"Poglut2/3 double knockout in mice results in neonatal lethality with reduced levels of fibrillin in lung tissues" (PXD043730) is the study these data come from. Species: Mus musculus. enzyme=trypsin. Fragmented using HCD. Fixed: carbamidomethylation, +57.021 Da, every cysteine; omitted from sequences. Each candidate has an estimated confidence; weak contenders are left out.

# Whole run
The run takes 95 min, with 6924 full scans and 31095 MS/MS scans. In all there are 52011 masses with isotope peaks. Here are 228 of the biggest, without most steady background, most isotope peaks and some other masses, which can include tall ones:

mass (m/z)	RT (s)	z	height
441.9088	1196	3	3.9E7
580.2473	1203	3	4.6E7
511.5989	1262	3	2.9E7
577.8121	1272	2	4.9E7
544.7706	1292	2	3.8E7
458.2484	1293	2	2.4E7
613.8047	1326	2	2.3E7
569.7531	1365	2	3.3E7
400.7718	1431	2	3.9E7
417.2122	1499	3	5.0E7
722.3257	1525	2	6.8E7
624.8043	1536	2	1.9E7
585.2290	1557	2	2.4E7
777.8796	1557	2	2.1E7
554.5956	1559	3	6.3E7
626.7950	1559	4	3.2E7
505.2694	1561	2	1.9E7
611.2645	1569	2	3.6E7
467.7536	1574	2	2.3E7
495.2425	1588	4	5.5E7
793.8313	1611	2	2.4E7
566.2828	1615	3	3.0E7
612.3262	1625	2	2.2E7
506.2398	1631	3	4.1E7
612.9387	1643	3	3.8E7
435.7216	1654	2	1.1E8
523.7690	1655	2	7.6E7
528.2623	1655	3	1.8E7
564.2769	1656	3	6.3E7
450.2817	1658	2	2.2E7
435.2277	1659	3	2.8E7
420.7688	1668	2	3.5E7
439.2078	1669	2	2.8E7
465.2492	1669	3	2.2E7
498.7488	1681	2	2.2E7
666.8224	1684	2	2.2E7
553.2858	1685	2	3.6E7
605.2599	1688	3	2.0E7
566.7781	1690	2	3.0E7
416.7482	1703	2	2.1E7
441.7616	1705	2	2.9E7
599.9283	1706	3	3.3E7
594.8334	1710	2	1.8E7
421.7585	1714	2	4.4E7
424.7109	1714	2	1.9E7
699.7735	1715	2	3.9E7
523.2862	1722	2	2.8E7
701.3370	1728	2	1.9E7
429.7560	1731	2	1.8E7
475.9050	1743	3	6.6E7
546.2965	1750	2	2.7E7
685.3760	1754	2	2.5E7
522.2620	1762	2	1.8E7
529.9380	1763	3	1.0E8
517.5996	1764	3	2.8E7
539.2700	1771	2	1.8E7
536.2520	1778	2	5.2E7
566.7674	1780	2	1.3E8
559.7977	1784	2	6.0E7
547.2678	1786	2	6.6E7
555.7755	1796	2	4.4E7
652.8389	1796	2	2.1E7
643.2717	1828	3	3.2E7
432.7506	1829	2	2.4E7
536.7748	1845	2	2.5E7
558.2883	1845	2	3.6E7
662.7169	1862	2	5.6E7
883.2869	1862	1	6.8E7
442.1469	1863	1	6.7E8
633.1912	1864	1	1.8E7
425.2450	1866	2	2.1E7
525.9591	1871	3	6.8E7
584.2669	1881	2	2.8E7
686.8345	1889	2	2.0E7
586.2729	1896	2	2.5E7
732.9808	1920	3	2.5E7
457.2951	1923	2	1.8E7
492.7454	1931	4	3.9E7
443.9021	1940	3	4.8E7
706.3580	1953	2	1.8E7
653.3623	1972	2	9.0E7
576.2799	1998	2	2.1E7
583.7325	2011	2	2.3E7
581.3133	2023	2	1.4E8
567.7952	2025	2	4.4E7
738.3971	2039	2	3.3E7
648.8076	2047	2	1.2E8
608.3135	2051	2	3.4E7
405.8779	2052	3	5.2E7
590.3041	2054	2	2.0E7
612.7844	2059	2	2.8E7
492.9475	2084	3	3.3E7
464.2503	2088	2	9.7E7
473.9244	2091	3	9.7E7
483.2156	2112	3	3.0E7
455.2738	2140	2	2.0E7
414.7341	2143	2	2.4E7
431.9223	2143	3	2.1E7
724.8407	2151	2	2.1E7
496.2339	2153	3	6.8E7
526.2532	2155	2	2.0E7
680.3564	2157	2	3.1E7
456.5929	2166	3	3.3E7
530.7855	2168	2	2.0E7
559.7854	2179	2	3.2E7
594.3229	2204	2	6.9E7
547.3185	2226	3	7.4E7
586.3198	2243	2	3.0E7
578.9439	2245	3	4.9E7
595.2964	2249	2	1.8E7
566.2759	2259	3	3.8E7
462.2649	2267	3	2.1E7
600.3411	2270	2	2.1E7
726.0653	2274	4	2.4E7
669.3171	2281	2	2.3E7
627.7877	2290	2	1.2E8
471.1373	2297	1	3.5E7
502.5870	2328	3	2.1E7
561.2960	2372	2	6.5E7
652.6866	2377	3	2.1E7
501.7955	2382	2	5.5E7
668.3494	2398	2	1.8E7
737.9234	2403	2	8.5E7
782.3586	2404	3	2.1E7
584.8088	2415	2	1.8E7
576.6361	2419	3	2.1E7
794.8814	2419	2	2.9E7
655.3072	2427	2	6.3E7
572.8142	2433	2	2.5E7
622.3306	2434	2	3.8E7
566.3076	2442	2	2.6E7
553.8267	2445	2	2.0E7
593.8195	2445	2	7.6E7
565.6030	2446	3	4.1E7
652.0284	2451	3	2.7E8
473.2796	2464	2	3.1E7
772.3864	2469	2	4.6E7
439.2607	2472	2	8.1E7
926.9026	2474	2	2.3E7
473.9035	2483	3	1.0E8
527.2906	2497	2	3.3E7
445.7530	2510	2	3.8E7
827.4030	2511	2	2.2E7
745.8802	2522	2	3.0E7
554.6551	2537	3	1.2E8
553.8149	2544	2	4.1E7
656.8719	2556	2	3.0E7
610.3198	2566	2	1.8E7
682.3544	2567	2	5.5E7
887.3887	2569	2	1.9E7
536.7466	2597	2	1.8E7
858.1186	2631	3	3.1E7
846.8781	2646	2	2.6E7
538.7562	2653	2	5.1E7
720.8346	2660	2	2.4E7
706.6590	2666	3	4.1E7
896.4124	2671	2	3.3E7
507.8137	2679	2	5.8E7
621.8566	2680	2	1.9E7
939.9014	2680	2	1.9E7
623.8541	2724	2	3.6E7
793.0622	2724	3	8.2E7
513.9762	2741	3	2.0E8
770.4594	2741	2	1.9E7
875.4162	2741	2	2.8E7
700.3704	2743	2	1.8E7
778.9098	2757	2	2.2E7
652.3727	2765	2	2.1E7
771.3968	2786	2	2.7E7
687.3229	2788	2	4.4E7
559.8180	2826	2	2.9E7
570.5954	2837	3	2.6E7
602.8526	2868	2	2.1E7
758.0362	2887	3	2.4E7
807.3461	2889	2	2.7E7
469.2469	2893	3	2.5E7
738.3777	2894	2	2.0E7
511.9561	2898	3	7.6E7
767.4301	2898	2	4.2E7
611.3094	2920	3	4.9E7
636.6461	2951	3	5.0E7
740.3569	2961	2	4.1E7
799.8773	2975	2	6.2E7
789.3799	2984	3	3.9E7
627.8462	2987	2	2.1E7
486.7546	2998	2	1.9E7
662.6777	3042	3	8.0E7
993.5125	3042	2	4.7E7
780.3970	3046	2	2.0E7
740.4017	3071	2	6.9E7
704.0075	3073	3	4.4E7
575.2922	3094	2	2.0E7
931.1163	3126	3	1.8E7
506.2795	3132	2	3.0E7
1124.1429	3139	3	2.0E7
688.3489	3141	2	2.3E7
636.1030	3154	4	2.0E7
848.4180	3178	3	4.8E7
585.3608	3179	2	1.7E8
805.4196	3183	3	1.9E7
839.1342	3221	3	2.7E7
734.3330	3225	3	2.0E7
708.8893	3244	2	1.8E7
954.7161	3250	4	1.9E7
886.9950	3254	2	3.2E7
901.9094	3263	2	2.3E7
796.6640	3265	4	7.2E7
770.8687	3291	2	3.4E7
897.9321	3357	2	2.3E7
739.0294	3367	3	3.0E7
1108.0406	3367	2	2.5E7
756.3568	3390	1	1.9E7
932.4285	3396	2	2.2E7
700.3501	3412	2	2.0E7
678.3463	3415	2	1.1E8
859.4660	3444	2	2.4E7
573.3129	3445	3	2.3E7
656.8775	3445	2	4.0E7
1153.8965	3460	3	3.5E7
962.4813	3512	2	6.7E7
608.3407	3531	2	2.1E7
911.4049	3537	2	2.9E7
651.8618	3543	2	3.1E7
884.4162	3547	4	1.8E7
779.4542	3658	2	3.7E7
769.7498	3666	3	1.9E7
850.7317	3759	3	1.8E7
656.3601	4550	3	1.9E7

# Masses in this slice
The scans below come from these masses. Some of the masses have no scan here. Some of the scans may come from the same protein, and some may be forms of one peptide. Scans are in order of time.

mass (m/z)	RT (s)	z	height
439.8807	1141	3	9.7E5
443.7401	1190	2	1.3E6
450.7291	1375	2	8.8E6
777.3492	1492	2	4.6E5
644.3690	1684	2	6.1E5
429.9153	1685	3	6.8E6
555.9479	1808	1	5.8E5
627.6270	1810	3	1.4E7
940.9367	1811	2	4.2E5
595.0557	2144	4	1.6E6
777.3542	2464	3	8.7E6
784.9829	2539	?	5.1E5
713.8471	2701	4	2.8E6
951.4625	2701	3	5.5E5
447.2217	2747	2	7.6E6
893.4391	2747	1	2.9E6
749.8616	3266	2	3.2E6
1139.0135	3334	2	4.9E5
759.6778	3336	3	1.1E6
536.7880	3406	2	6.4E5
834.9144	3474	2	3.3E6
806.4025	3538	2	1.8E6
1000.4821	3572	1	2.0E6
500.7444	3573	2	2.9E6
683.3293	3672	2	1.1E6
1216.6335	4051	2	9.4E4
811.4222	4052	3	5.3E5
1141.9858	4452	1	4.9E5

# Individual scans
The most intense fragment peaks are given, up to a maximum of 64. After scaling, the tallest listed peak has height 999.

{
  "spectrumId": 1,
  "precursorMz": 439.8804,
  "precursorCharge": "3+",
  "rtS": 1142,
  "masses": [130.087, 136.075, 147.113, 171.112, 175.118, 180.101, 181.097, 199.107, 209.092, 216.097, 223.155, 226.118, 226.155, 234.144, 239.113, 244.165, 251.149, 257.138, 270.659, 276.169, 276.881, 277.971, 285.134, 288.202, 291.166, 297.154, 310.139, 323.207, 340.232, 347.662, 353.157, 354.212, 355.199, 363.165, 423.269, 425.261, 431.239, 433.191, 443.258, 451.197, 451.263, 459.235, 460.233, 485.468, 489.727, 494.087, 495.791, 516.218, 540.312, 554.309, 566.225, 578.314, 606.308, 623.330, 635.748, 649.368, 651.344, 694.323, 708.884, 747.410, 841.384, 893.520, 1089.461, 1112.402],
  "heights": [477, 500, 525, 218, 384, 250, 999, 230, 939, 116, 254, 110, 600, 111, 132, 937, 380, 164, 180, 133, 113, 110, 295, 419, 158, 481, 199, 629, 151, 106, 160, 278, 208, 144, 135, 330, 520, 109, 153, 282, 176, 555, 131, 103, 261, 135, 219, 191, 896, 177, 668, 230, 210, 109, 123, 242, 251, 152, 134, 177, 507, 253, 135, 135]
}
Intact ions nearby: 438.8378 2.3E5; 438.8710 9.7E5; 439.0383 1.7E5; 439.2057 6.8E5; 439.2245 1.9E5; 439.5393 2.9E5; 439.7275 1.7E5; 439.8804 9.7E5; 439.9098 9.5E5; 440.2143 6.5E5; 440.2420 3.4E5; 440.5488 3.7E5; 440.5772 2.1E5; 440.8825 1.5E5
Ions assigned: 147.113 (y1 +K), 234.144 (y2 +S), 291.166 (y3 +G), 451.197 (y4 +C), 566.225 (y5 +D), 694.323 (y6 +K), 347.662 (y6 2+), 841.384 (y7 +F), 489.727 (y8 2+ +H), 130.087 (y1-NH3), 433.191 (y4-H2O), 209.092 (b2-H2O), 459.235 (b4-H2O), 606.308 (b5-H2O), 199.107 (a2)
Proposed sequence: EPLHFKDCGSK
Reliability: 99%
Protein: NPC intracellular cholesterol transporter 2 (Npc2, Q9Z0J0)

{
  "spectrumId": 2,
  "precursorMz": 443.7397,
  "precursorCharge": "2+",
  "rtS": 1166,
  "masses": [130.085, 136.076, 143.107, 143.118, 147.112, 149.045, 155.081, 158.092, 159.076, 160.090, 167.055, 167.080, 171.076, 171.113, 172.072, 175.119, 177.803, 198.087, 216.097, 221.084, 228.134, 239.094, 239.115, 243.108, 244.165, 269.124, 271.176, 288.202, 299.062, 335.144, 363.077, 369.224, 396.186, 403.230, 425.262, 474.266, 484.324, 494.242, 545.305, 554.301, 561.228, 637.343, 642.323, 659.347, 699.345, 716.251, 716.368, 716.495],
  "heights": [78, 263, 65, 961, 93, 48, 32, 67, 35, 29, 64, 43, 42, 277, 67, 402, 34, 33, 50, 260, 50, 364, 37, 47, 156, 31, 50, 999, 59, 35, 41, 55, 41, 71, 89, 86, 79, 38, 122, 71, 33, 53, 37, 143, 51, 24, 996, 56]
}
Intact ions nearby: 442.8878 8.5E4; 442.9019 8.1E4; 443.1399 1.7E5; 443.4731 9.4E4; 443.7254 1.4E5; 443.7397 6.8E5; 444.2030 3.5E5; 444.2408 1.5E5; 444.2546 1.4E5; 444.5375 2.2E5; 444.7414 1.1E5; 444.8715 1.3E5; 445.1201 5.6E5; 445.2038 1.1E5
Ions assigned: 175.119 (y1 +R), 288.202 (y2 +I), 403.230 (y3 +D), 474.266 (y4 +A), 545.305 (y5 +A), 659.347 (y6 +N), 716.368 (y7 +G), 171.113 (b2 +AV), 228.134 (b3 +G), 158.092 (y1-NH3), 271.176 (y2-NH3), 642.323 (y6-NH3), 699.345 (y7-NH3), 396.186 (b5-NH3), 143.118 (a2), 172.072 (int GN), 243.108 (int GNA)
Proposed sequence: AVGNAADIR
Reliability: 99%
Protein: Metalloproteinase inhibitor 1 (Timp1, P12032)

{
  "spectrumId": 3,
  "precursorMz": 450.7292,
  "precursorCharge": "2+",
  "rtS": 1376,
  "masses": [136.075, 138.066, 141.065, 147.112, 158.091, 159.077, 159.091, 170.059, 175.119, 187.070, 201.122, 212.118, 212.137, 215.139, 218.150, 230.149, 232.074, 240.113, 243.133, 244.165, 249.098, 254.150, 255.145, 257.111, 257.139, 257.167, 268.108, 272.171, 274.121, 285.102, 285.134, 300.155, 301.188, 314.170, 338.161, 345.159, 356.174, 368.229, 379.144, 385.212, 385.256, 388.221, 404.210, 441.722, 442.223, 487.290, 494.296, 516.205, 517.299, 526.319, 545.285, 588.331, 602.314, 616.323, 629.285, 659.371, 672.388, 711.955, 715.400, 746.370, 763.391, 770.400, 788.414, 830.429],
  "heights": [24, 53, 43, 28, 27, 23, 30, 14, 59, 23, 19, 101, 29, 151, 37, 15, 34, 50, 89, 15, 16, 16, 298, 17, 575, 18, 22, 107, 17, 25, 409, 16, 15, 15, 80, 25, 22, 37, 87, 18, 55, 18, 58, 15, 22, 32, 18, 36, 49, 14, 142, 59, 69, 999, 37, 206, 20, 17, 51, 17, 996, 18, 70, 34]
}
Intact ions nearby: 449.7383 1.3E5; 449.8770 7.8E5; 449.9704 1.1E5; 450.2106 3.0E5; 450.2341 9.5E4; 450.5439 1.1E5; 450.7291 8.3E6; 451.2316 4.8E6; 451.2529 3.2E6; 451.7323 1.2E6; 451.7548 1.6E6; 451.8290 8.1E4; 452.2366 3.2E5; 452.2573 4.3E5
Ions assigned: 175.119 (y1 +R), 272.171 (y2 +P), 385.256 (y3 +L), 545.285 (y4 +C), 616.323 (y5 +A), 763.391 (y6 +F), 285.134 (b2 +HF), 356.174 (b3 +A), 516.205 (b4 +C), 629.285 (b5 +L), 158.091 (y1-NH3), 255.145 (y2-NH3), 368.229 (y3-NH3), 300.155 (y5-NH3 2+), 746.370 (y6-NH3), 338.161 (b3-H2O), 257.139 (a2), 441.722 (parent-H2O 2+), 232.074 (int AC), 274.121 (int CL), 345.159 (int ACL), 379.144 (int FAC)
Proposed sequence: HFACLPR
Reliability: 99%
Protein: Metalloproteinase inhibitor 1 (Timp1, P12032)
Further peaks fit a co-eluting peptide: LEAALGEAK (2+, m/z 451.25): 147.112 (y1), 218.150 (y2), 243.133 (b2), 314.170 (b3), 517.299 (y5), 588.331 (y6), 659.371 (y7), 788.414 (y8)

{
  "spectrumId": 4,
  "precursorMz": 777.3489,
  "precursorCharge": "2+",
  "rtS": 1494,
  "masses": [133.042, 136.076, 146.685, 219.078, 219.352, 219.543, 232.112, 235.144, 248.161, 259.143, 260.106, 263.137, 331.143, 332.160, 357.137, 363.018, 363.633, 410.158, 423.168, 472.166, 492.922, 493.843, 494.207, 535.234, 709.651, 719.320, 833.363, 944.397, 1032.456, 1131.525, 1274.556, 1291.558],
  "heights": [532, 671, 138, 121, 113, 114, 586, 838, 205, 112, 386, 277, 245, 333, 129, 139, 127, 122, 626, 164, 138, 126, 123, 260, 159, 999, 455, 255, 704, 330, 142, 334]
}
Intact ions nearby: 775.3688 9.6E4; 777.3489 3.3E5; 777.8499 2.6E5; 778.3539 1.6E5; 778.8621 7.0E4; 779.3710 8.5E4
Ions assigned: 248.161 (y2 +TK), 535.234 (y5 +GDD), 719.320 (y7 +PS), 833.363 (y8 +N), 1032.456 (y10 +AQ), 1131.525 (y11 +V), 1291.558 (y12 +C), 263.137 (b2 +YV), 423.168 (b3 +C), 944.397 (y9-NH3), 235.144 (a2), 232.112 (int VC-CO), 260.106 (int VC), 331.143 (int CVA), 357.137 (int PSGD), 472.166 (int PSGDD), 133.042 (immonium C(cam)), 136.076 (immonium Y)
Proposed sequence: YVCVAQNPSGDDTK
Reliability: 99%
Protein: Immunoglobulin superfamily member 10 (Igsf10, Q3V1M1)

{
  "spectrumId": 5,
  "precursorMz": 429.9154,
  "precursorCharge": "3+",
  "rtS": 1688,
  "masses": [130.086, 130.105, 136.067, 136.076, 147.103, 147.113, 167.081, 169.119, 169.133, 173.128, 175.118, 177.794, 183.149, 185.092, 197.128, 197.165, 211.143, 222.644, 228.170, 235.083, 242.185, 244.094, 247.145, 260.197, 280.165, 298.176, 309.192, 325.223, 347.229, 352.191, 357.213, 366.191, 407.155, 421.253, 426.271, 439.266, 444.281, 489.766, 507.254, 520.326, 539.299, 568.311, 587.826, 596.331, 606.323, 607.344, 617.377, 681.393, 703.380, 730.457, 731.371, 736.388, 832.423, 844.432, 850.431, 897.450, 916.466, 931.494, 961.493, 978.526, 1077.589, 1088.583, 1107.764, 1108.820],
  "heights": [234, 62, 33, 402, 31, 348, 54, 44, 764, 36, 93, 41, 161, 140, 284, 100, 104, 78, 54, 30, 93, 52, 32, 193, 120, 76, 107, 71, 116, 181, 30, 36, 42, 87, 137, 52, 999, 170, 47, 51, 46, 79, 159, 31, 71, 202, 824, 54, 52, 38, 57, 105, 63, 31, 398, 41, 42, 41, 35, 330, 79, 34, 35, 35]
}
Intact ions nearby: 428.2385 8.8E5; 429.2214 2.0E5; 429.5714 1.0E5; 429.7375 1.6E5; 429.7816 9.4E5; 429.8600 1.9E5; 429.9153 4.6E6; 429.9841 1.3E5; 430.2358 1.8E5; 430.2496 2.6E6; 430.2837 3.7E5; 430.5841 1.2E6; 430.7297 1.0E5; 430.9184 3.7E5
Ions assigned: 147.113 (y1 +K), 260.197 (y2 +I), 347.229 (y3 +S), 444.281 (y4 +P), 222.644 (y4 2+), 607.344 (y5 +Y), 736.388 (y6 +E), 850.431 (y7 +N), 978.526 (y8 +K), 489.766 (y8 2+), 1077.589 (y9 +V), 539.299 (y9 2+), 587.826 (y10 2+ +P), 211.143 (b2 +LP), 681.393 (b6), 130.086 (y1-NH3), 426.271 (y4-H2O), 832.423 (y7-H2O), 961.493 (y8-NH3), 183.149 (a2), 167.081 (int PS-H2O), 169.133 (int PV-CO), 185.092 (int PS), 197.128 (int PV), 228.170 (int VK), 244.094 (int NE), 280.165 (int PSI-H2O), 298.176 (int PSI), 325.223 (int PVK), 407.155 (int NEY), 439.266 (int PVKN), 568.311 (int PVKNE), 731.371 (int PVKNEY), 136.076 (immonium Y)
Proposed sequence: LPVKNEYPSIK
Reliability: 99%
Protein: NPC intracellular cholesterol transporter 2 (Npc2, Q9Z0J0)
Further peaks fit a co-eluting peptide: KIPVVFR (2+, m/z 429.78): 175.118 (y1), 242.185 (b2), 421.253 (y3), 520.326 (y4), 617.377 (y5), 730.457 (y6)

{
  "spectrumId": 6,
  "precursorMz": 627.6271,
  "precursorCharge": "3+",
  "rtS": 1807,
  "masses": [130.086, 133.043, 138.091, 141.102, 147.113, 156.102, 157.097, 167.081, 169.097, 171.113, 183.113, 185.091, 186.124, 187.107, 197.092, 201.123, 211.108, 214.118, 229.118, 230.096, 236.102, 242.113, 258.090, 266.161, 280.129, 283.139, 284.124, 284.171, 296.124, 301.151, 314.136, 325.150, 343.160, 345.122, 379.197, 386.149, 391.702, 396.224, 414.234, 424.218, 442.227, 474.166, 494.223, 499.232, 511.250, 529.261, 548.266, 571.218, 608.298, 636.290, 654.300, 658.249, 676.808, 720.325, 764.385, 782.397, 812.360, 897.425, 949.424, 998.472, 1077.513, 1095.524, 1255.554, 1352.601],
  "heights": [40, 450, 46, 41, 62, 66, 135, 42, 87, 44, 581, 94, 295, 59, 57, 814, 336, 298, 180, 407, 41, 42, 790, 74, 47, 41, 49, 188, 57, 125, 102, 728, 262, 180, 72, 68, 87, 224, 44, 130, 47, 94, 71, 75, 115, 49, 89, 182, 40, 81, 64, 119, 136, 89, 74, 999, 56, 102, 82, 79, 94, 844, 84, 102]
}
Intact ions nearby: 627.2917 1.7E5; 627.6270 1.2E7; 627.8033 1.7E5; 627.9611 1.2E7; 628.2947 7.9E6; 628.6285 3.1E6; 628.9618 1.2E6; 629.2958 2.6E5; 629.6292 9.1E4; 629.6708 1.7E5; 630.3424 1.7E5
Ions assigned: 147.113 (y1 +K), 284.171 (y2 +H), 782.397 (y6), 391.702 (y6 2+), 897.425 (y7 +D), 998.472 (y8 +T), 1095.524 (y9 +P), 548.266 (y9 2+), 1255.554 (y10 +C), 1352.601 (y11 +P), 676.808 (y11 2+), 720.325 (y12 2+ +S), 229.118 (b2 +EV), 343.160 (b3 +N), 442.227 (b4 +V), 529.261 (b5 +S), 130.086 (y1-NH3), 266.161 (y2-H2O), 1077.513 (y9-H2O), 211.108 (b2-H2O), 325.150 (b3-H2O), 424.218 (b4-H2O), 511.250 (b5-H2O), 608.298 (b6-H2O), 201.123 (a2), 414.234 (a4), 157.097 (int SP-CO), 167.081 (int SP-H2O), 169.097 (int VS-H2O), 185.091 (int SP), 186.124 (int VN-CO), 187.107 (int VS), 214.118 (int VN), 230.096 (int PC-CO), 258.090 (int PC), 283.139 (int NVS-H2O), 296.124 (int PTD-H2O), 301.151 (int NVS), 314.136 (int PTD), 345.122 (int SPC), 386.149 (int PCQ), 474.166 (int CPTD), 499.232 (int PCQL), 571.218 (int PCPTD), 636.290 (int PCQLH), 133.043 (immonium C(cam))
Proposed sequence: EVNVSPCPTDPCQLHK
Reliability: 99%
Protein: NPC intracellular cholesterol transporter 2 (Npc2, Q9Z0J0)

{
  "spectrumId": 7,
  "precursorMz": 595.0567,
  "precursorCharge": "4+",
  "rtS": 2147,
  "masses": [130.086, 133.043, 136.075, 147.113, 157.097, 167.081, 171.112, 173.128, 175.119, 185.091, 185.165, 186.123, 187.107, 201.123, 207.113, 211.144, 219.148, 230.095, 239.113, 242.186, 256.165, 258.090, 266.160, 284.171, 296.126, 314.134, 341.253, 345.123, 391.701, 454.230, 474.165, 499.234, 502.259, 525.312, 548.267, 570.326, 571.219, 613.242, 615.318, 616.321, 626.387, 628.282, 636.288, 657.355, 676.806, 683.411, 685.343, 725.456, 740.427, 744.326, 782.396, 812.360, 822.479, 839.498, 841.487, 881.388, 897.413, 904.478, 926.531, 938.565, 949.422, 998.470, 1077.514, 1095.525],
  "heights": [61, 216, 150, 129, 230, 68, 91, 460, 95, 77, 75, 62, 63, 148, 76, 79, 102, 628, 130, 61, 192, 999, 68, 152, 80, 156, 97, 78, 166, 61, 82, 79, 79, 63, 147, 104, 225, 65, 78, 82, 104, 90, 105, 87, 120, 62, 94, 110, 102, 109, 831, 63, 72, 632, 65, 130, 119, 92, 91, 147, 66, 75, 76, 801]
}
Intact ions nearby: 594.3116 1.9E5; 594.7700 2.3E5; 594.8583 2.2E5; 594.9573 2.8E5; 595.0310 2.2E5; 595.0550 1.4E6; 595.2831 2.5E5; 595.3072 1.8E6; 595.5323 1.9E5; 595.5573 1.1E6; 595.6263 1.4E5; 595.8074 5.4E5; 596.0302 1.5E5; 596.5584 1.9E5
Compared with scan 6, the neutral mass is about 496.34 Da heavier. Recurring here: scan 6's y1, y2, y6, y6 2+, y8, y9, y9 2+ and y11 2+. Moved by the same mass: that scan's b2 to 725.456 (b7 here), b3 to 839.498 (b8 here), b4 to 938.565 (b9 here).
Ions assigned: 147.113 (y1 +K), 284.171 (y2 +H), 525.312 (y4 +QL), 685.343 (y5 +C), 782.396 (y6 +P), 391.701 (y6 2+), 998.470 (y8 +TD), 1095.525 (y9 +P), 548.267 (y9 2+), 628.282 (y10 2+ +C), 676.806 (y11 2+ +P), 157.097 (b2 +VG), 256.165 (b3 +V), 626.387 (b6 +IKE), 725.456 (b7 +V), 839.498 (b8 +N), 938.565 (b9 +V), 130.086 (y1-NH3), 266.160 (y2-H2O), 1077.514 (y9-H2O), 167.081 (int SP-H2O), 185.091 (int SP), 187.107 (int VS), 230.095 (int PC-CO), 242.186 (int IK), 258.090 (int PC), 296.126 (int PTD-H2O), 314.134 (int PTD), 341.253 (int VIK), 345.123 (int SPC), 474.165 (int CPTD), 499.234 (int PCQL), 571.219 (int PCPTD), 636.288 (int PCQLH), 133.043 (immonium C(cam))
Proposed sequence: VGVIKEVNVSPCPTDPCQLHK
Reliability: 99%
Protein: NPC intracellular cholesterol transporter 2 (Npc2, Q9Z0J0)

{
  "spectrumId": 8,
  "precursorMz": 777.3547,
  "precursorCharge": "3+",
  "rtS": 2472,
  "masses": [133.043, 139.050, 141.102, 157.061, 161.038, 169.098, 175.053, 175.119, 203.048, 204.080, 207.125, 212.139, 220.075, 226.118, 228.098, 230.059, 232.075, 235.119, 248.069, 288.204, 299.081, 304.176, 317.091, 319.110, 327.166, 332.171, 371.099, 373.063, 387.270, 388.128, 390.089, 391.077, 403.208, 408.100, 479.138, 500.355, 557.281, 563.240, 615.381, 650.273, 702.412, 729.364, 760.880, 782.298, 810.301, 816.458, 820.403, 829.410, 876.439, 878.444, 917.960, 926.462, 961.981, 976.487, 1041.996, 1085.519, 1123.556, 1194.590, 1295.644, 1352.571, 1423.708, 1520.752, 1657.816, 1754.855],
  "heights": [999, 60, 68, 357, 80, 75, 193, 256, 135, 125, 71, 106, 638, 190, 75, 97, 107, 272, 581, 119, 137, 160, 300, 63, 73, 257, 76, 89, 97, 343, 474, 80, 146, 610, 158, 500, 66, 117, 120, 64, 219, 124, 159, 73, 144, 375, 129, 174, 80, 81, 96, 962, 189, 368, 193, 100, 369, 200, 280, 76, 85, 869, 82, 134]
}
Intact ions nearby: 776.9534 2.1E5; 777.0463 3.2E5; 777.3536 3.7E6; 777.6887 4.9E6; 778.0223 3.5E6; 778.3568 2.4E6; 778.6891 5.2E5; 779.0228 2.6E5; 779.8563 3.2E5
Ions assigned: 175.119 (y1 +R), 288.204 (y2 +I), 387.270 (y3 +V), 500.355 (y4 +L), 615.381 (y5 +D), 702.412 (y6 +S), 816.458 (y7 +N), 976.487 (y8 +C), 1123.556 (y9 +F), 1194.590 (y10 +A), 1295.644 (y11 +T), 1423.708 (y12 +Q), 1520.752 (y13 +P), 760.880 (y13 2+), 1657.816 (y14 +H), 829.410 (y14 2+), 1754.855 (y15 +P), 926.462 (y16 2+ +P), 961.981 (y17 2+ +A), 1041.996 (y18 2+ +C), 1085.519 (y19 2+ +S), 248.069 (b2 +CS), 408.100 (b3 +C), 479.138 (b4 +A), 810.301 (b7 +PPH), 820.403 (y14-H2O 2+), 230.059 (b2-H2O), 390.089 (b3-H2O), 133.043 (a1), 220.075 (a2), 141.102 (int AP-CO), 169.098 (int AP), 204.080 (int CA-CO), 207.125 (int PH-CO), 226.118 (int PQ), 232.075 (int CA), 235.119 (int PH), 319.110 (int SCA), 327.166 (int PQT), 332.171 (int PPH), 403.208 (int APPH), 557.281 (int PPHPQ)
Proposed sequence: CSCAPPHPQTAFCNSDLVIR
Reliability: 99%
Protein: Metalloproteinase inhibitor 1 (Timp1, P12032)

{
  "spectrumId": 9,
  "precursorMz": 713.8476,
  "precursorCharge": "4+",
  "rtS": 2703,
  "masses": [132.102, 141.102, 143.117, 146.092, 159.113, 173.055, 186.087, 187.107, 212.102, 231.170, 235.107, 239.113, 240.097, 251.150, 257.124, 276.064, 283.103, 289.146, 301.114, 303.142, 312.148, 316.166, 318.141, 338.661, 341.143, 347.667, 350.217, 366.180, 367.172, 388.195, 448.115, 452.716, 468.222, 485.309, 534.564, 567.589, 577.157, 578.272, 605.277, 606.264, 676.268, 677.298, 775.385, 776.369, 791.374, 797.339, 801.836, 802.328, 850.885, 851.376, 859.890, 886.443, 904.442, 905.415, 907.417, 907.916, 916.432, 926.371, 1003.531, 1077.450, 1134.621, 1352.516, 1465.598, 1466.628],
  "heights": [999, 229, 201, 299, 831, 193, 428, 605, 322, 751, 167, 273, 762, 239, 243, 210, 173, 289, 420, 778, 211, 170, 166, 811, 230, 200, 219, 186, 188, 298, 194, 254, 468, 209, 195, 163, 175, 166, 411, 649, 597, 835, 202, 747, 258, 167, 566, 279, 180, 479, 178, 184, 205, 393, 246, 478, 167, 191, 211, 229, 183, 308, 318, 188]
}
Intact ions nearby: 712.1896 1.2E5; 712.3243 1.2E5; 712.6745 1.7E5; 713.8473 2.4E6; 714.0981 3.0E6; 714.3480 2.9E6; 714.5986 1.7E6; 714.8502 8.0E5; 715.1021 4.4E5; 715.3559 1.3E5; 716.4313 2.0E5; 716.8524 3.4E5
Ions assigned: 132.102 (y1 +L), 231.170 (y2 +V), 1134.621 (y10), 257.124 (b2 +QQ), 312.148 (b5 2+ +TQH), 347.667 (b6 2+ +A), 859.890 (b15 2+), 916.432 (b16 2+ +L), 1003.531 (y9-H2O), 239.113 (b2-H2O), 240.097 (b2-NH3), 341.143 (b3-NH3), 468.222 (b4-H2O), 605.277 (b5-H2O), 606.264 (b5-NH3), 303.142 (b5-H2O 2+), 677.298 (b6-NH3), 338.661 (b6-H2O 2+), 775.385 (b7-H2O), 776.369 (b7-NH3), 388.195 (b7-H2O 2+), 904.442 (b8-H2O), 905.415 (b8-NH3), 452.716 (b8-H2O 2+), 1077.450 (b10-NH3), 1352.516 (b12-NH3), 676.268 (b12-H2O 2+), 1465.598 (b13-NH3), 801.836 (b14-NH3 2+), 850.885 (b15-H2O 2+), 851.376 (b15-NH3 2+), 907.417 (b16-H2O 2+), 907.916 (b16-NH3 2+), 159.113 (int SV-CO), 173.055 (int GD), 186.087 (int GQ), 187.107 (int SV), 235.107 (int FS), 251.150 (int IH), 276.064 (int DC), 301.114 (int QDG), 350.217 (int IHV), 366.180 (int DIH), 367.172 (int TQH), 448.115 (int GDCD)
Proposed sequence: QQTQHAVEGDCDIHVLKQDGQFSVL
Reliability: 90%
Protein: Alpha-2-HS-glycoprotein (AHSG, P12763, Bos taurus), a common contaminant

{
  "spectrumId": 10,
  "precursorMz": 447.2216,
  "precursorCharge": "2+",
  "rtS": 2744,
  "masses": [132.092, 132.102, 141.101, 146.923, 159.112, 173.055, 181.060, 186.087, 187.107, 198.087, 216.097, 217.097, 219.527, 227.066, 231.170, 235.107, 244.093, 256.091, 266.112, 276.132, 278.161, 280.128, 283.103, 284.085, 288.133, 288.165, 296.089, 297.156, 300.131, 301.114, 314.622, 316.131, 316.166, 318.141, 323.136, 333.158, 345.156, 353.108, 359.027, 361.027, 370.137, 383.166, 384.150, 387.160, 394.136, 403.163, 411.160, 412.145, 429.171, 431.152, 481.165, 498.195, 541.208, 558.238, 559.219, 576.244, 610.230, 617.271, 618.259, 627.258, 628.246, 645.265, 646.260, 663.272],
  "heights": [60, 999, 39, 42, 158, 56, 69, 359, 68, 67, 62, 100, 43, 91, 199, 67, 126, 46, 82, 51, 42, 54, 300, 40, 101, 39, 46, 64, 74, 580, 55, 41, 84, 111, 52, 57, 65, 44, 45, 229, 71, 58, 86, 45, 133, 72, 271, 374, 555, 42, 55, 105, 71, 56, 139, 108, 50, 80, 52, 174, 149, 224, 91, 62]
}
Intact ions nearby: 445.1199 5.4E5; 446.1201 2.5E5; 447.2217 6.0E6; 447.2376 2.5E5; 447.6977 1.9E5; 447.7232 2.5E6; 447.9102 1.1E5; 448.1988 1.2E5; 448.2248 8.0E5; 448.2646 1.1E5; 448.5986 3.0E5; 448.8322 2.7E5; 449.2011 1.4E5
Ions assigned: 132.102 (y1 +L), 231.170 (y2 +V), 244.093 (b2 +QD), 301.114 (b3 +G), 429.171 (b4 +Q), 576.244 (b5 +F), 663.272 (b6 +S), 227.066 (b2-NH3), 283.103 (b3-H2O), 284.085 (b3-NH3), 411.160 (b4-H2O), 412.145 (b4-NH3), 559.219 (b5-NH3), 645.265 (b6-H2O), 216.097 (a2), 159.112 (int SV-CO), 173.055 (int DG), 186.087 (int GQ), 187.107 (int SV), 217.097 (int FS-H2O), 235.107 (int FS), 276.132 (int QF), 333.158 (int GQF)
Proposed sequence: QDGQFSVL
Reliability: 99%
Protein: Alpha-2-HS-glycoprotein (AHSG, P12763, Bos taurus), a common contaminant

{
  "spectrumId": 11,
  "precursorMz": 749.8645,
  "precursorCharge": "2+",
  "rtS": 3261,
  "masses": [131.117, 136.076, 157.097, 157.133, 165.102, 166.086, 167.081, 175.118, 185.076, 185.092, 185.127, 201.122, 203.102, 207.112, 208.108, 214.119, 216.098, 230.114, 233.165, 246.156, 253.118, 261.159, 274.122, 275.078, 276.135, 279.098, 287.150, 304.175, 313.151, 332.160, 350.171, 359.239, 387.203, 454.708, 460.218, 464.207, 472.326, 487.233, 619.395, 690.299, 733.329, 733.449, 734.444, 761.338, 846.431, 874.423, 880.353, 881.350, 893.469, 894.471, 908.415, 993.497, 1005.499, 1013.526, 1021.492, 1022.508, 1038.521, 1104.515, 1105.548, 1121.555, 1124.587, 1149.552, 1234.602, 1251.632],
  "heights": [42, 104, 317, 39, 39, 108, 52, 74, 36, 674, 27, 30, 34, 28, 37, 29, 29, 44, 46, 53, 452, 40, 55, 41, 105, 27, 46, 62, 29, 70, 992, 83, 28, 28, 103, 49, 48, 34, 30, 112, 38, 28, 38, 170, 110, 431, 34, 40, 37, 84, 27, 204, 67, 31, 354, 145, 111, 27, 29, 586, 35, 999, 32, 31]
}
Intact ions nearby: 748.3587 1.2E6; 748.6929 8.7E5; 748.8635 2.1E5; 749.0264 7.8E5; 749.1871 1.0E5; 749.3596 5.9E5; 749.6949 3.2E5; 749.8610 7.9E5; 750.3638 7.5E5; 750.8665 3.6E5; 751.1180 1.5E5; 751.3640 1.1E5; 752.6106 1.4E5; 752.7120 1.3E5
Ions assigned: 166.086 (y1 +F), 253.118 (y2 +S), 350.171 (y3 +P), 304.175 (b2 +FR), 464.207 (b3 +C), 690.299 (b5 +PE), 761.338 (b6 +A), 874.423 (b7 +I), 1021.492 (b8 +F), 1149.552 (b9 +Q), 332.160 (y3-H2O), 460.218 (y4-H2O), 287.150 (b2-NH3), 846.431 (a7), 993.497 (a8), 1121.555 (a9), 157.097 (int PS-CO), 157.133 (int AI-CO), 167.081 (int PS-H2O), 185.092 (int PS), 185.127 (int AI), 233.165 (int IF-CO), 261.159 (int IF), 276.135 (int FQ), 313.151 (int QPS)
Proposed sequence: FRCPEAIFQPSF
Reliability: 50%
Other contenders: FRCPEALFQPSF 50%
Protein: Actin, cytoplasmic 2 (Actg1, P63260) (or a close relative)

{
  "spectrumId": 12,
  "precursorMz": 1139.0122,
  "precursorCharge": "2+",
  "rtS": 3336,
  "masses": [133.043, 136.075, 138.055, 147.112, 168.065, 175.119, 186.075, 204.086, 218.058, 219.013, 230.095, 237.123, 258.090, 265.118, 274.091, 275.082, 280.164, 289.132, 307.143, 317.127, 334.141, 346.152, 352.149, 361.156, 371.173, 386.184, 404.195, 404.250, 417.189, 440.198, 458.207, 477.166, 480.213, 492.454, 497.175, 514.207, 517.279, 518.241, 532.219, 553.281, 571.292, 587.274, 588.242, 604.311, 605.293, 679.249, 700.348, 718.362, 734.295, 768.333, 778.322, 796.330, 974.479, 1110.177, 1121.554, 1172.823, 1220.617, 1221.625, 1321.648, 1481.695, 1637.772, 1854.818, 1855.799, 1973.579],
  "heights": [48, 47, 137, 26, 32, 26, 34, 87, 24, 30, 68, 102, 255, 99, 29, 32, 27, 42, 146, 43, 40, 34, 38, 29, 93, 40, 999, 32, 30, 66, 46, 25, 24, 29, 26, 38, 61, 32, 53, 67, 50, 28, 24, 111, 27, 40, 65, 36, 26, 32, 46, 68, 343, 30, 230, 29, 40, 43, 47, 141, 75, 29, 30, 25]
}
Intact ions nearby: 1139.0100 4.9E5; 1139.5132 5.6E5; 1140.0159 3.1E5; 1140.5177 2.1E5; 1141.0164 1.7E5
Ions assigned: 147.112 (y1 +K), 307.143 (y2 +C), 404.195 (y3 +P), 517.279 (y4 +I), 604.311 (y5 +S), 974.479 (y8 +PCL), 1121.554 (y9 +F), 1220.617 (y10 +V), 1321.648 (y11 +T), 1481.695 (y12 +C), 1637.772 (y14 +GV), 1854.818 (y16 +GC), 265.118 (b2 +TY), 352.149 (b3 +S), 480.213 (b5 +AG), 796.330 (b8 +CGV), 289.132 (y2-H2O), 386.184 (y3-H2O), 334.141 (b3-H2O), 679.249 (b7-H2O), 778.322 (b8-H2O), 1855.799 (b17-H2O), 237.123 (a2), 768.333 (a8), 218.058 (int GC), 230.095 (int PC-CO), 258.090 (int PC), 275.082 (int GCG), 317.127 (int CGV), 361.156 (int VCT), 371.173 (int PCL), 458.207 (int PCLS), 518.241 (int FPCL), 571.292 (int PCLSI), 133.043 (immonium C(cam)), 136.075 (immonium Y), 1221.625 (y10 isotope)
Proposed sequence: TYSAGCGVCTVFPCLSIPCK
Reliability: 99%
Protein: Metalloproteinase inhibitor 1 (Timp1, P12032)

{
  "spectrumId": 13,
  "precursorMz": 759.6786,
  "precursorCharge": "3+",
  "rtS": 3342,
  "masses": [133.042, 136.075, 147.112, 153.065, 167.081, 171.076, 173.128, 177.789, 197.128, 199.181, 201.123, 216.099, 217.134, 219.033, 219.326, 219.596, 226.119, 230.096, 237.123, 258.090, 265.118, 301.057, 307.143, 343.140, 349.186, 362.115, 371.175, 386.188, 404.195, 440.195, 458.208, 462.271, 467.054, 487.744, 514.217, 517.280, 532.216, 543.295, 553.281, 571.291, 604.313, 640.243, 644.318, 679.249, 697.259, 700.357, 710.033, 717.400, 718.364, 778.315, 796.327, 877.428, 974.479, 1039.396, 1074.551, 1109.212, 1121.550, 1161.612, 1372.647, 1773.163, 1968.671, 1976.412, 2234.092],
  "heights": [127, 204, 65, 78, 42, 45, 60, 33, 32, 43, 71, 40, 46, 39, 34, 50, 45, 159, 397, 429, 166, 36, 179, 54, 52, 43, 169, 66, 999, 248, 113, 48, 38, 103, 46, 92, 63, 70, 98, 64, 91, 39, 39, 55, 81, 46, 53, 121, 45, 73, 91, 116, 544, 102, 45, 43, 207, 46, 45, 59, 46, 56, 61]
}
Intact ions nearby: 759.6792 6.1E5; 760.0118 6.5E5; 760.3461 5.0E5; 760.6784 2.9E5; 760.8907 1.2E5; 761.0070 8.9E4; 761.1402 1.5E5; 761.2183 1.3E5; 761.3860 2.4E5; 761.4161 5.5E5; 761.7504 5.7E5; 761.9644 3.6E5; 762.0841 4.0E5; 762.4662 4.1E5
Same neutral mass as scan 12, in a different charge state and at about the same time. Shared peaks include scan 12's b8, y1, y2, y3, y4, y5, y8 and y9.
Ions assigned: 147.112 (y1 +K), 307.143 (y2 +C), 404.195 (y3 +P), 517.280 (y4 +I), 604.313 (y5 +S), 717.400 (y6 +L), 877.428 (y7 +C), 974.479 (y8 +P), 487.744 (y8 2+), 1121.550 (y9 +F), 265.118 (b2 +TY), 640.243 (b6), 697.259 (b7 +G), 796.327 (b8 +V), 386.188 (y3-H2O), 679.249 (b7-H2O), 778.315 (b8-H2O), 1039.396 (b10-H2O), 237.123 (a2), 173.128 (int TV-CO), 201.123 (int TV), 216.099 (int SAG), 230.096 (int PC-CO), 258.090 (int PC), 371.175 (int PCL), 458.208 (int PCLS), 571.291 (int PCLSI), 133.042 (immonium C(cam)), 136.075 (immonium Y)
Proposed sequence: TYSAGCGVCTVFPCLSIPCK
Reliability: 99%
Protein: Metalloproteinase inhibitor 1 (Timp1, P12032)

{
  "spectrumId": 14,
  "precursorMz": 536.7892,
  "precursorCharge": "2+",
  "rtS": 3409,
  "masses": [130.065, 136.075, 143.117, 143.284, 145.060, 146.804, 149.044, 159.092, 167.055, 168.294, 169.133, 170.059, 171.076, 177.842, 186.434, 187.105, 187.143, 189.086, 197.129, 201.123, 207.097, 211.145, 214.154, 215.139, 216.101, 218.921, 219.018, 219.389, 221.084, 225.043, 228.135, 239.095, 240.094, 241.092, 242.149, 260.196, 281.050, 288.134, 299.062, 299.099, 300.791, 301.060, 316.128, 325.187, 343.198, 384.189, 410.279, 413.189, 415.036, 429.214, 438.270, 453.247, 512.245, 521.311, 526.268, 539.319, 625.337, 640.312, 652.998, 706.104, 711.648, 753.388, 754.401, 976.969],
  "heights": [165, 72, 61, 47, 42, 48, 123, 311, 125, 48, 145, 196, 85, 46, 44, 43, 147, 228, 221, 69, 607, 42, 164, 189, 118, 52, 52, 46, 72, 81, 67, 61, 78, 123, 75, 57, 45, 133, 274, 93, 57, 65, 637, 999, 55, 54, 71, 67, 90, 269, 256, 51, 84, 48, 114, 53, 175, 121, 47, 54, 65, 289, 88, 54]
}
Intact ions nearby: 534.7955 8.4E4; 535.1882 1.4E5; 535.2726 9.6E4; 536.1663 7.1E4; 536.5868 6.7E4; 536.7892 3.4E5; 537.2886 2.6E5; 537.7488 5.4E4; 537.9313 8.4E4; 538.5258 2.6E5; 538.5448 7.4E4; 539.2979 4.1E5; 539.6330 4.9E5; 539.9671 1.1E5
Ions assigned: 207.097 (y2 +TS), 316.128 (b2 +WE), 429.214 (b3 +I), 526.268 (b4 +P), 625.337 (b5 +V), 753.388 (b6 +Q), 189.086 (y2-H2O), 288.134 (a2), 325.187 (int PVQ), 343.198 (int QIT), 438.270 (int IPVQ), 539.319 (int PVQIT), 159.092 (immonium W)
Proposed sequence: WEIPVQITS
Reliability: 99%
Protein: NPC intracellular cholesterol transporter 2 (Npc2, Q9Z0J0)

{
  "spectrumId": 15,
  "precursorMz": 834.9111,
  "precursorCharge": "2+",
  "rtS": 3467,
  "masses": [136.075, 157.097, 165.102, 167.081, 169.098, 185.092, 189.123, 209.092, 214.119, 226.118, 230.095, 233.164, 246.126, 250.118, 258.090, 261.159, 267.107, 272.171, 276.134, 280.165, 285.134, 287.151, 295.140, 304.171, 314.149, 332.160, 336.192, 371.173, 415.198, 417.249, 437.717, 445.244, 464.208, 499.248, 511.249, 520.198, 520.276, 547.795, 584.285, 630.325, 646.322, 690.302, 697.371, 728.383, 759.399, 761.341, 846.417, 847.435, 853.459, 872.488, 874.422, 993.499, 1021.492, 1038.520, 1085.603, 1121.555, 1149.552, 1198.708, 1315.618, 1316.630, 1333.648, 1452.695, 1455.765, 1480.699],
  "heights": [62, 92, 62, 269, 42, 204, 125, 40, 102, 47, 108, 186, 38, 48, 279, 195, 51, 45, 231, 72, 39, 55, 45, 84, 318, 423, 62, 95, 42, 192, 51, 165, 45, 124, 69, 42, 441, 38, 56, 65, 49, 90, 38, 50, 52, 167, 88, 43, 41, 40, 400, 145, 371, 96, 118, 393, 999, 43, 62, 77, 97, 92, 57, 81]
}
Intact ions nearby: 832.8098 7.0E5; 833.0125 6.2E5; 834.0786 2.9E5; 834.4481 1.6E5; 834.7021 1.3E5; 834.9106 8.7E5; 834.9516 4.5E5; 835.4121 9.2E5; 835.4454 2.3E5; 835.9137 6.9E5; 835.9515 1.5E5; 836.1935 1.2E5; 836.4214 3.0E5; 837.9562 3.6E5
Ions assigned: 189.123 (y2 +LG), 336.192 (y3 +F), 520.276 (y5 +PS), 464.208 (b3 +FRC), 690.302 (b5 +PE), 761.341 (b6 +A), 874.422 (b7 +I), 437.717 (b7 2+), 1021.492 (b8 +F), 511.249 (b8 2+), 1149.552 (b9 +Q), 1480.699 (b12 +PSF), 630.325 (y6-H2O), 287.151 (b2-NH3), 1315.618 (b11-H2O), 993.499 (a8), 1121.555 (a9), 314.149 (int PSF-H2O), 332.160 (int PSF), 445.244 (int PSFL), 1316.630 (b11-H2O isotope)
Proposed sequence: FRCPEAIFQPSFLG
Reliability: 50%
Other contenders: FRCPEALFQPSFLG 50%
Protein: Actin, cytoplasmic 2 (Actg1, P63260) (or a close relative)

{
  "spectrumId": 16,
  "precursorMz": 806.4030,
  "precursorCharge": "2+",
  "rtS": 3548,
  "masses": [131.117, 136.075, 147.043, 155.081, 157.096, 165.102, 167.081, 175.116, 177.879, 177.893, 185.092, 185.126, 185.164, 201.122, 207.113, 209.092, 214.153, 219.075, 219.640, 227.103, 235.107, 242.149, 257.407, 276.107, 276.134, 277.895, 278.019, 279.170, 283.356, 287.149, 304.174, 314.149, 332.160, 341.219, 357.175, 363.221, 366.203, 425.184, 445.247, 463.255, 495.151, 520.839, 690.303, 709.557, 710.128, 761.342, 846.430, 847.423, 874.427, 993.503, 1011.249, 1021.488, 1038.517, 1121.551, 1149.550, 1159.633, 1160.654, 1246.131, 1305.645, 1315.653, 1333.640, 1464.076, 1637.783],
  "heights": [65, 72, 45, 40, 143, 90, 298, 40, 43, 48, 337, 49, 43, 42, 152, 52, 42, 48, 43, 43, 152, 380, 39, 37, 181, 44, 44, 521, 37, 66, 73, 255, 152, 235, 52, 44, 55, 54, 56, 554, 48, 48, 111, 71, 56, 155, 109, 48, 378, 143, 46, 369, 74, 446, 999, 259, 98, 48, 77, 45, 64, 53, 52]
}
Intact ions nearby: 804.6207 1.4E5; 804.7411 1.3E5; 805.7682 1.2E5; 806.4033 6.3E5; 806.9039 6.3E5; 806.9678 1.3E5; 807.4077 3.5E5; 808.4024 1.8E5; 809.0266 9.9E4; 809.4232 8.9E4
Ions assigned: 279.170 (y2 +FL), 366.203 (y3 +S), 463.255 (y4 +P), 304.174 (b2 +FR), 690.303 (b5 +CPE), 761.342 (b6 +A), 874.427 (b7 +I), 1021.488 (b8 +F), 1149.550 (b9 +Q), 1333.640 (b11 +PS), 445.247 (y4-H2O), 287.149 (b2-NH3), 846.430 (a7), 993.503 (a8), 1121.551 (a9), 1305.645 (a11), 314.149 (int PSF-H2O), 332.160 (int PSF)
Proposed sequence: FRCPEAIFQPSFL
Reliability: 50%
Other contenders: FRCPEALFQPSFL 50%
Protein: Actin, cytoplasmic 2 (Actg1, P63260) (or a close relative)

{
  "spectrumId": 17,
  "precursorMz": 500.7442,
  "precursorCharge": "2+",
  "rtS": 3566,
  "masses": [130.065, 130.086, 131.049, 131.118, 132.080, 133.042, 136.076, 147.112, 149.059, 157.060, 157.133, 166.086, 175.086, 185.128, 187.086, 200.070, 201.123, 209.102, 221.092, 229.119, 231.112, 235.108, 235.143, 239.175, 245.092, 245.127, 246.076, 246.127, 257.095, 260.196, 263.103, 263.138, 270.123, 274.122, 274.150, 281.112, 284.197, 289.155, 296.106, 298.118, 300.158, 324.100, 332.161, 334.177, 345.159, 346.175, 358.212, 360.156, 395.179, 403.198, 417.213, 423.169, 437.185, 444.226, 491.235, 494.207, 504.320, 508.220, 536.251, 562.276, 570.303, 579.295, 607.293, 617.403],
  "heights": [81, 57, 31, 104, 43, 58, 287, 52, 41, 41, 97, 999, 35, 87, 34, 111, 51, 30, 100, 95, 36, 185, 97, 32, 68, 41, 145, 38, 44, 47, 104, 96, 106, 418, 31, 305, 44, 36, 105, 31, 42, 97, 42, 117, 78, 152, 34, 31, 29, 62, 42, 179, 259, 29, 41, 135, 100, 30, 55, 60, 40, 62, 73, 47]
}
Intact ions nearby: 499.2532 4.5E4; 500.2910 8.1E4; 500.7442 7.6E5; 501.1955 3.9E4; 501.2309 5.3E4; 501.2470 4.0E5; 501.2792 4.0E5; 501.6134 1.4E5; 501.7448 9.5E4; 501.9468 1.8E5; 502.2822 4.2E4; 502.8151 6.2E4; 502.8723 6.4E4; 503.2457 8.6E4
Ions assigned: 166.086 (y1 +F), 281.112 (y2 +D), 274.122 (b2 +LC), 437.185 (b3 +Y), 536.251 (b4 +V), 607.293 (b5 +A), 263.103 (y2-H2O), 246.127 (a2), 579.295 (a5), 157.133 (int AL-CO), 185.128 (int AL), 201.123 (int LD-CO), 229.119 (int LD), 235.143 (int YV-CO), 263.138 (int YV), 284.197 (int VAL), 296.106 (int CY-CO), 324.100 (int CY), 334.177 (int YVA), 423.169 (int CYV), 494.207 (int CYVA), 133.042 (immonium C(cam)), 136.076 (immonium Y)
Proposed sequence: LCYVALDF
Reliability: 99%
Protein: Actin, cytoplasmic 2 (Actg1, P63260) (or a close relative)

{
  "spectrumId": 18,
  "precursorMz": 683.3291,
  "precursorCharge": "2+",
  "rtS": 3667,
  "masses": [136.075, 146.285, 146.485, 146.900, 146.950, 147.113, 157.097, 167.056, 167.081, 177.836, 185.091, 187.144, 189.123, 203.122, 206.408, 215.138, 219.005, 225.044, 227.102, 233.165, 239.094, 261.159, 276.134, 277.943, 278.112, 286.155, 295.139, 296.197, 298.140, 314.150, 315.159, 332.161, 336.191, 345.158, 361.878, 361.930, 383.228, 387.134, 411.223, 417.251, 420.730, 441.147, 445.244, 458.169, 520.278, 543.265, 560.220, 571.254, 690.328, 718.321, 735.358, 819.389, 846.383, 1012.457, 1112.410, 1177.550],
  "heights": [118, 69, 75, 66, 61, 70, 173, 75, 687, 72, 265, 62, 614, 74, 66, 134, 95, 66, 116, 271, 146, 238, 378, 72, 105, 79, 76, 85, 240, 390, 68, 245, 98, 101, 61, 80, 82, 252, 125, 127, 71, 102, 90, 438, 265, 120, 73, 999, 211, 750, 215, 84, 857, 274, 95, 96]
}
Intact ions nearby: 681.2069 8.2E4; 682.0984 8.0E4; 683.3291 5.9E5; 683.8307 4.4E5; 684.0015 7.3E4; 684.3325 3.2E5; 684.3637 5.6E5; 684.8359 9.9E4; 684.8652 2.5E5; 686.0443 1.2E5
Ions assigned: 189.123 (y2 +LG), 336.191 (y3 +F), 520.278 (y5 +PS), 387.134 (b3 +CPE), 458.169 (b4 +A), 571.254 (b5 +I), 718.321 (b6 +F), 846.383 (b7 +Q), 1177.550 (b10 +PSF), 1012.457 (b9-H2O), 690.328 (a6), 157.097 (int PS-CO), 167.081 (int PS-H2O), 185.091 (int PS), 227.102 (int PE), 233.165 (int IF-CO), 261.159 (int IF), 276.134 (int FQ), 298.140 (int PEA), 314.150 (int PSF-H2O), 332.161 (int PSF), 411.223 (int PEAI), 445.244 (int PSFL)
Proposed sequence: CPEAIFQPSFLG
Reliability: 50%
Other contenders: CPEALFQPSFLG 50%
Protein: Actin, cytoplasmic 2 (Actg1, P63260) (or a close relative)

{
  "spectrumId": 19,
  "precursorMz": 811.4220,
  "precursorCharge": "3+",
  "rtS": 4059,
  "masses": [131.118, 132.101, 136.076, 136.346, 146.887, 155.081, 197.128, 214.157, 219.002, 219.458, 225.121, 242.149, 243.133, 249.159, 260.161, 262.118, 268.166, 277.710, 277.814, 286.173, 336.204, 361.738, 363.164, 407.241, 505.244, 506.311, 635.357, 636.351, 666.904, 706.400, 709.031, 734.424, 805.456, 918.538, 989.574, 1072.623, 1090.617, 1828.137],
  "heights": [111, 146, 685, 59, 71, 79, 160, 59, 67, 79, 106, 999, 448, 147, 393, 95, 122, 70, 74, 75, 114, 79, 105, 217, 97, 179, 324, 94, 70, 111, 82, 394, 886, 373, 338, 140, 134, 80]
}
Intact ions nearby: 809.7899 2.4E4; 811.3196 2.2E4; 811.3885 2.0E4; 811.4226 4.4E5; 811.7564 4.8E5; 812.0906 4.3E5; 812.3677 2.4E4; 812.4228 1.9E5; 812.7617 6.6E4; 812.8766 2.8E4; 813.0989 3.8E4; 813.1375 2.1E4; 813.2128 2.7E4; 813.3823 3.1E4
Ions assigned: 132.101 (y1 +L), 260.161 (y2 +Q), 336.204 (b3 +VVH), 407.241 (b4 +A), 506.311 (b5 +V), 635.357 (b6 +E), 734.424 (b7 +V), 805.456 (b8 +A), 918.538 (b9 +L), 989.574 (b10 +A), 1090.617 (b11 +T), 242.149 (y2-H2O), 243.133 (y2-NH3), 1072.623 (b11-H2O), 262.118 (int FN), 136.076 (immonium Y)
Proposed sequence: VVHAVEVALATFNAESNGSYLQL
Reliability: 99%
Protein: Alpha-2-HS-glycoprotein (AHSG, P12763, Bos taurus), a common contaminant

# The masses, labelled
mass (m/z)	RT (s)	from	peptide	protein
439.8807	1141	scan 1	EPLHFKDCGSK	Npc2
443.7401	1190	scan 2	AVGNAADIR	Timp1
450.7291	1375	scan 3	HFACLPR	Timp1
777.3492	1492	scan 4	YVCVAQNPSGDDTK	Igsf10
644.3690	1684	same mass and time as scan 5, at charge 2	LPVKNEYPSIK	Npc2
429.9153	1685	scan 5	LPVKNEYPSIK	Npc2
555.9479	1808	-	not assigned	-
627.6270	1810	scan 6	EVNVSPCPTDPCQLHK	Npc2
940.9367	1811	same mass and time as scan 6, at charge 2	EVNVSPCPTDPCQLHK	Npc2
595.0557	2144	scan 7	VGVIKEVNVSPCPTDPCQLHK	Npc2
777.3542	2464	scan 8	CSCAPPHPQTAFCNSDLVIR	Timp1
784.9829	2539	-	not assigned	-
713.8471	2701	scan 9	QQTQHAVEGDCDIHVLKQDGQFSVL	AHSG of Bos taurus, a contaminant
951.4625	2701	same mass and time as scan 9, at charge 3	QQTQHAVEGDCDIHVLKQDGQFSVL	AHSG of Bos taurus, a contaminant
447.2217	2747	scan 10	QDGQFSVL	AHSG of Bos taurus, a contaminant
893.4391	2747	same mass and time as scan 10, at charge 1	QDGQFSVL	AHSG of Bos taurus, a contaminant
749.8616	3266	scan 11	FRCPEAIFQPSF (I or L uncertain)	Actg1 (or a close relative)
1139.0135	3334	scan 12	TYSAGCGVCTVFPCLSIPCK	Timp1
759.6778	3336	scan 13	TYSAGCGVCTVFPCLSIPCK	Timp1
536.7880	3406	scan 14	WEIPVQITS	Npc2
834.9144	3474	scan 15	FRCPEAIFQPSFLG (I or L uncertain)	Actg1 (or a close relative)
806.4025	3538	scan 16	FRCPEAIFQPSFL (I or L uncertain)	Actg1 (or a close relative)
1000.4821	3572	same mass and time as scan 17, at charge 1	LCYVALDF	Actg1 (or a close relative)
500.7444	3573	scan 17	LCYVALDF	Actg1 (or a close relative)
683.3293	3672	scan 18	CPEAIFQPSFLG (I or L uncertain)	Actg1 (or a close relative)
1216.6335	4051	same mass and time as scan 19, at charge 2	VVHAVEVALATFNAESNGSYLQL	AHSG of Bos taurus, a contaminant
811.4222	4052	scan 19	VVHAVEVALATFNAESNGSYLQL	AHSG of Bos taurus, a contaminant
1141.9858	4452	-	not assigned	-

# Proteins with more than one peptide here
- Scans 1, 5, 6, 7 and 14: 5 peptides of NPC intracellular cholesterol transporter 2 (Npc2, Q9Z0J0). These scans cover residues 20-51, 113-123 and 141-149 of its 149 residues.
- Scans 2, 3, 8, 12 and 13: 4 peptides of Metalloproteinase inhibitor 1 (Timp1, P12032). These scans cover residues 25-44, 75-83, 143-162 and 186-192 of its 205 residues.
- Scans 9, 10 and 19: 3 peptides of Alpha-2-HS-glycoprotein (AHSG, P12763, Bos taurus), a common contaminant. These scans cover residues 104-128 and 160-182 of its 359 residues.
- Scans 11, 15, 16, 17 and 18: 5 peptides of Actin, cytoplasmic 2 (Actg1, P63260). These scans cover residues 216-223 and 255-268 of its 375 residues. Each could also come from a close relative.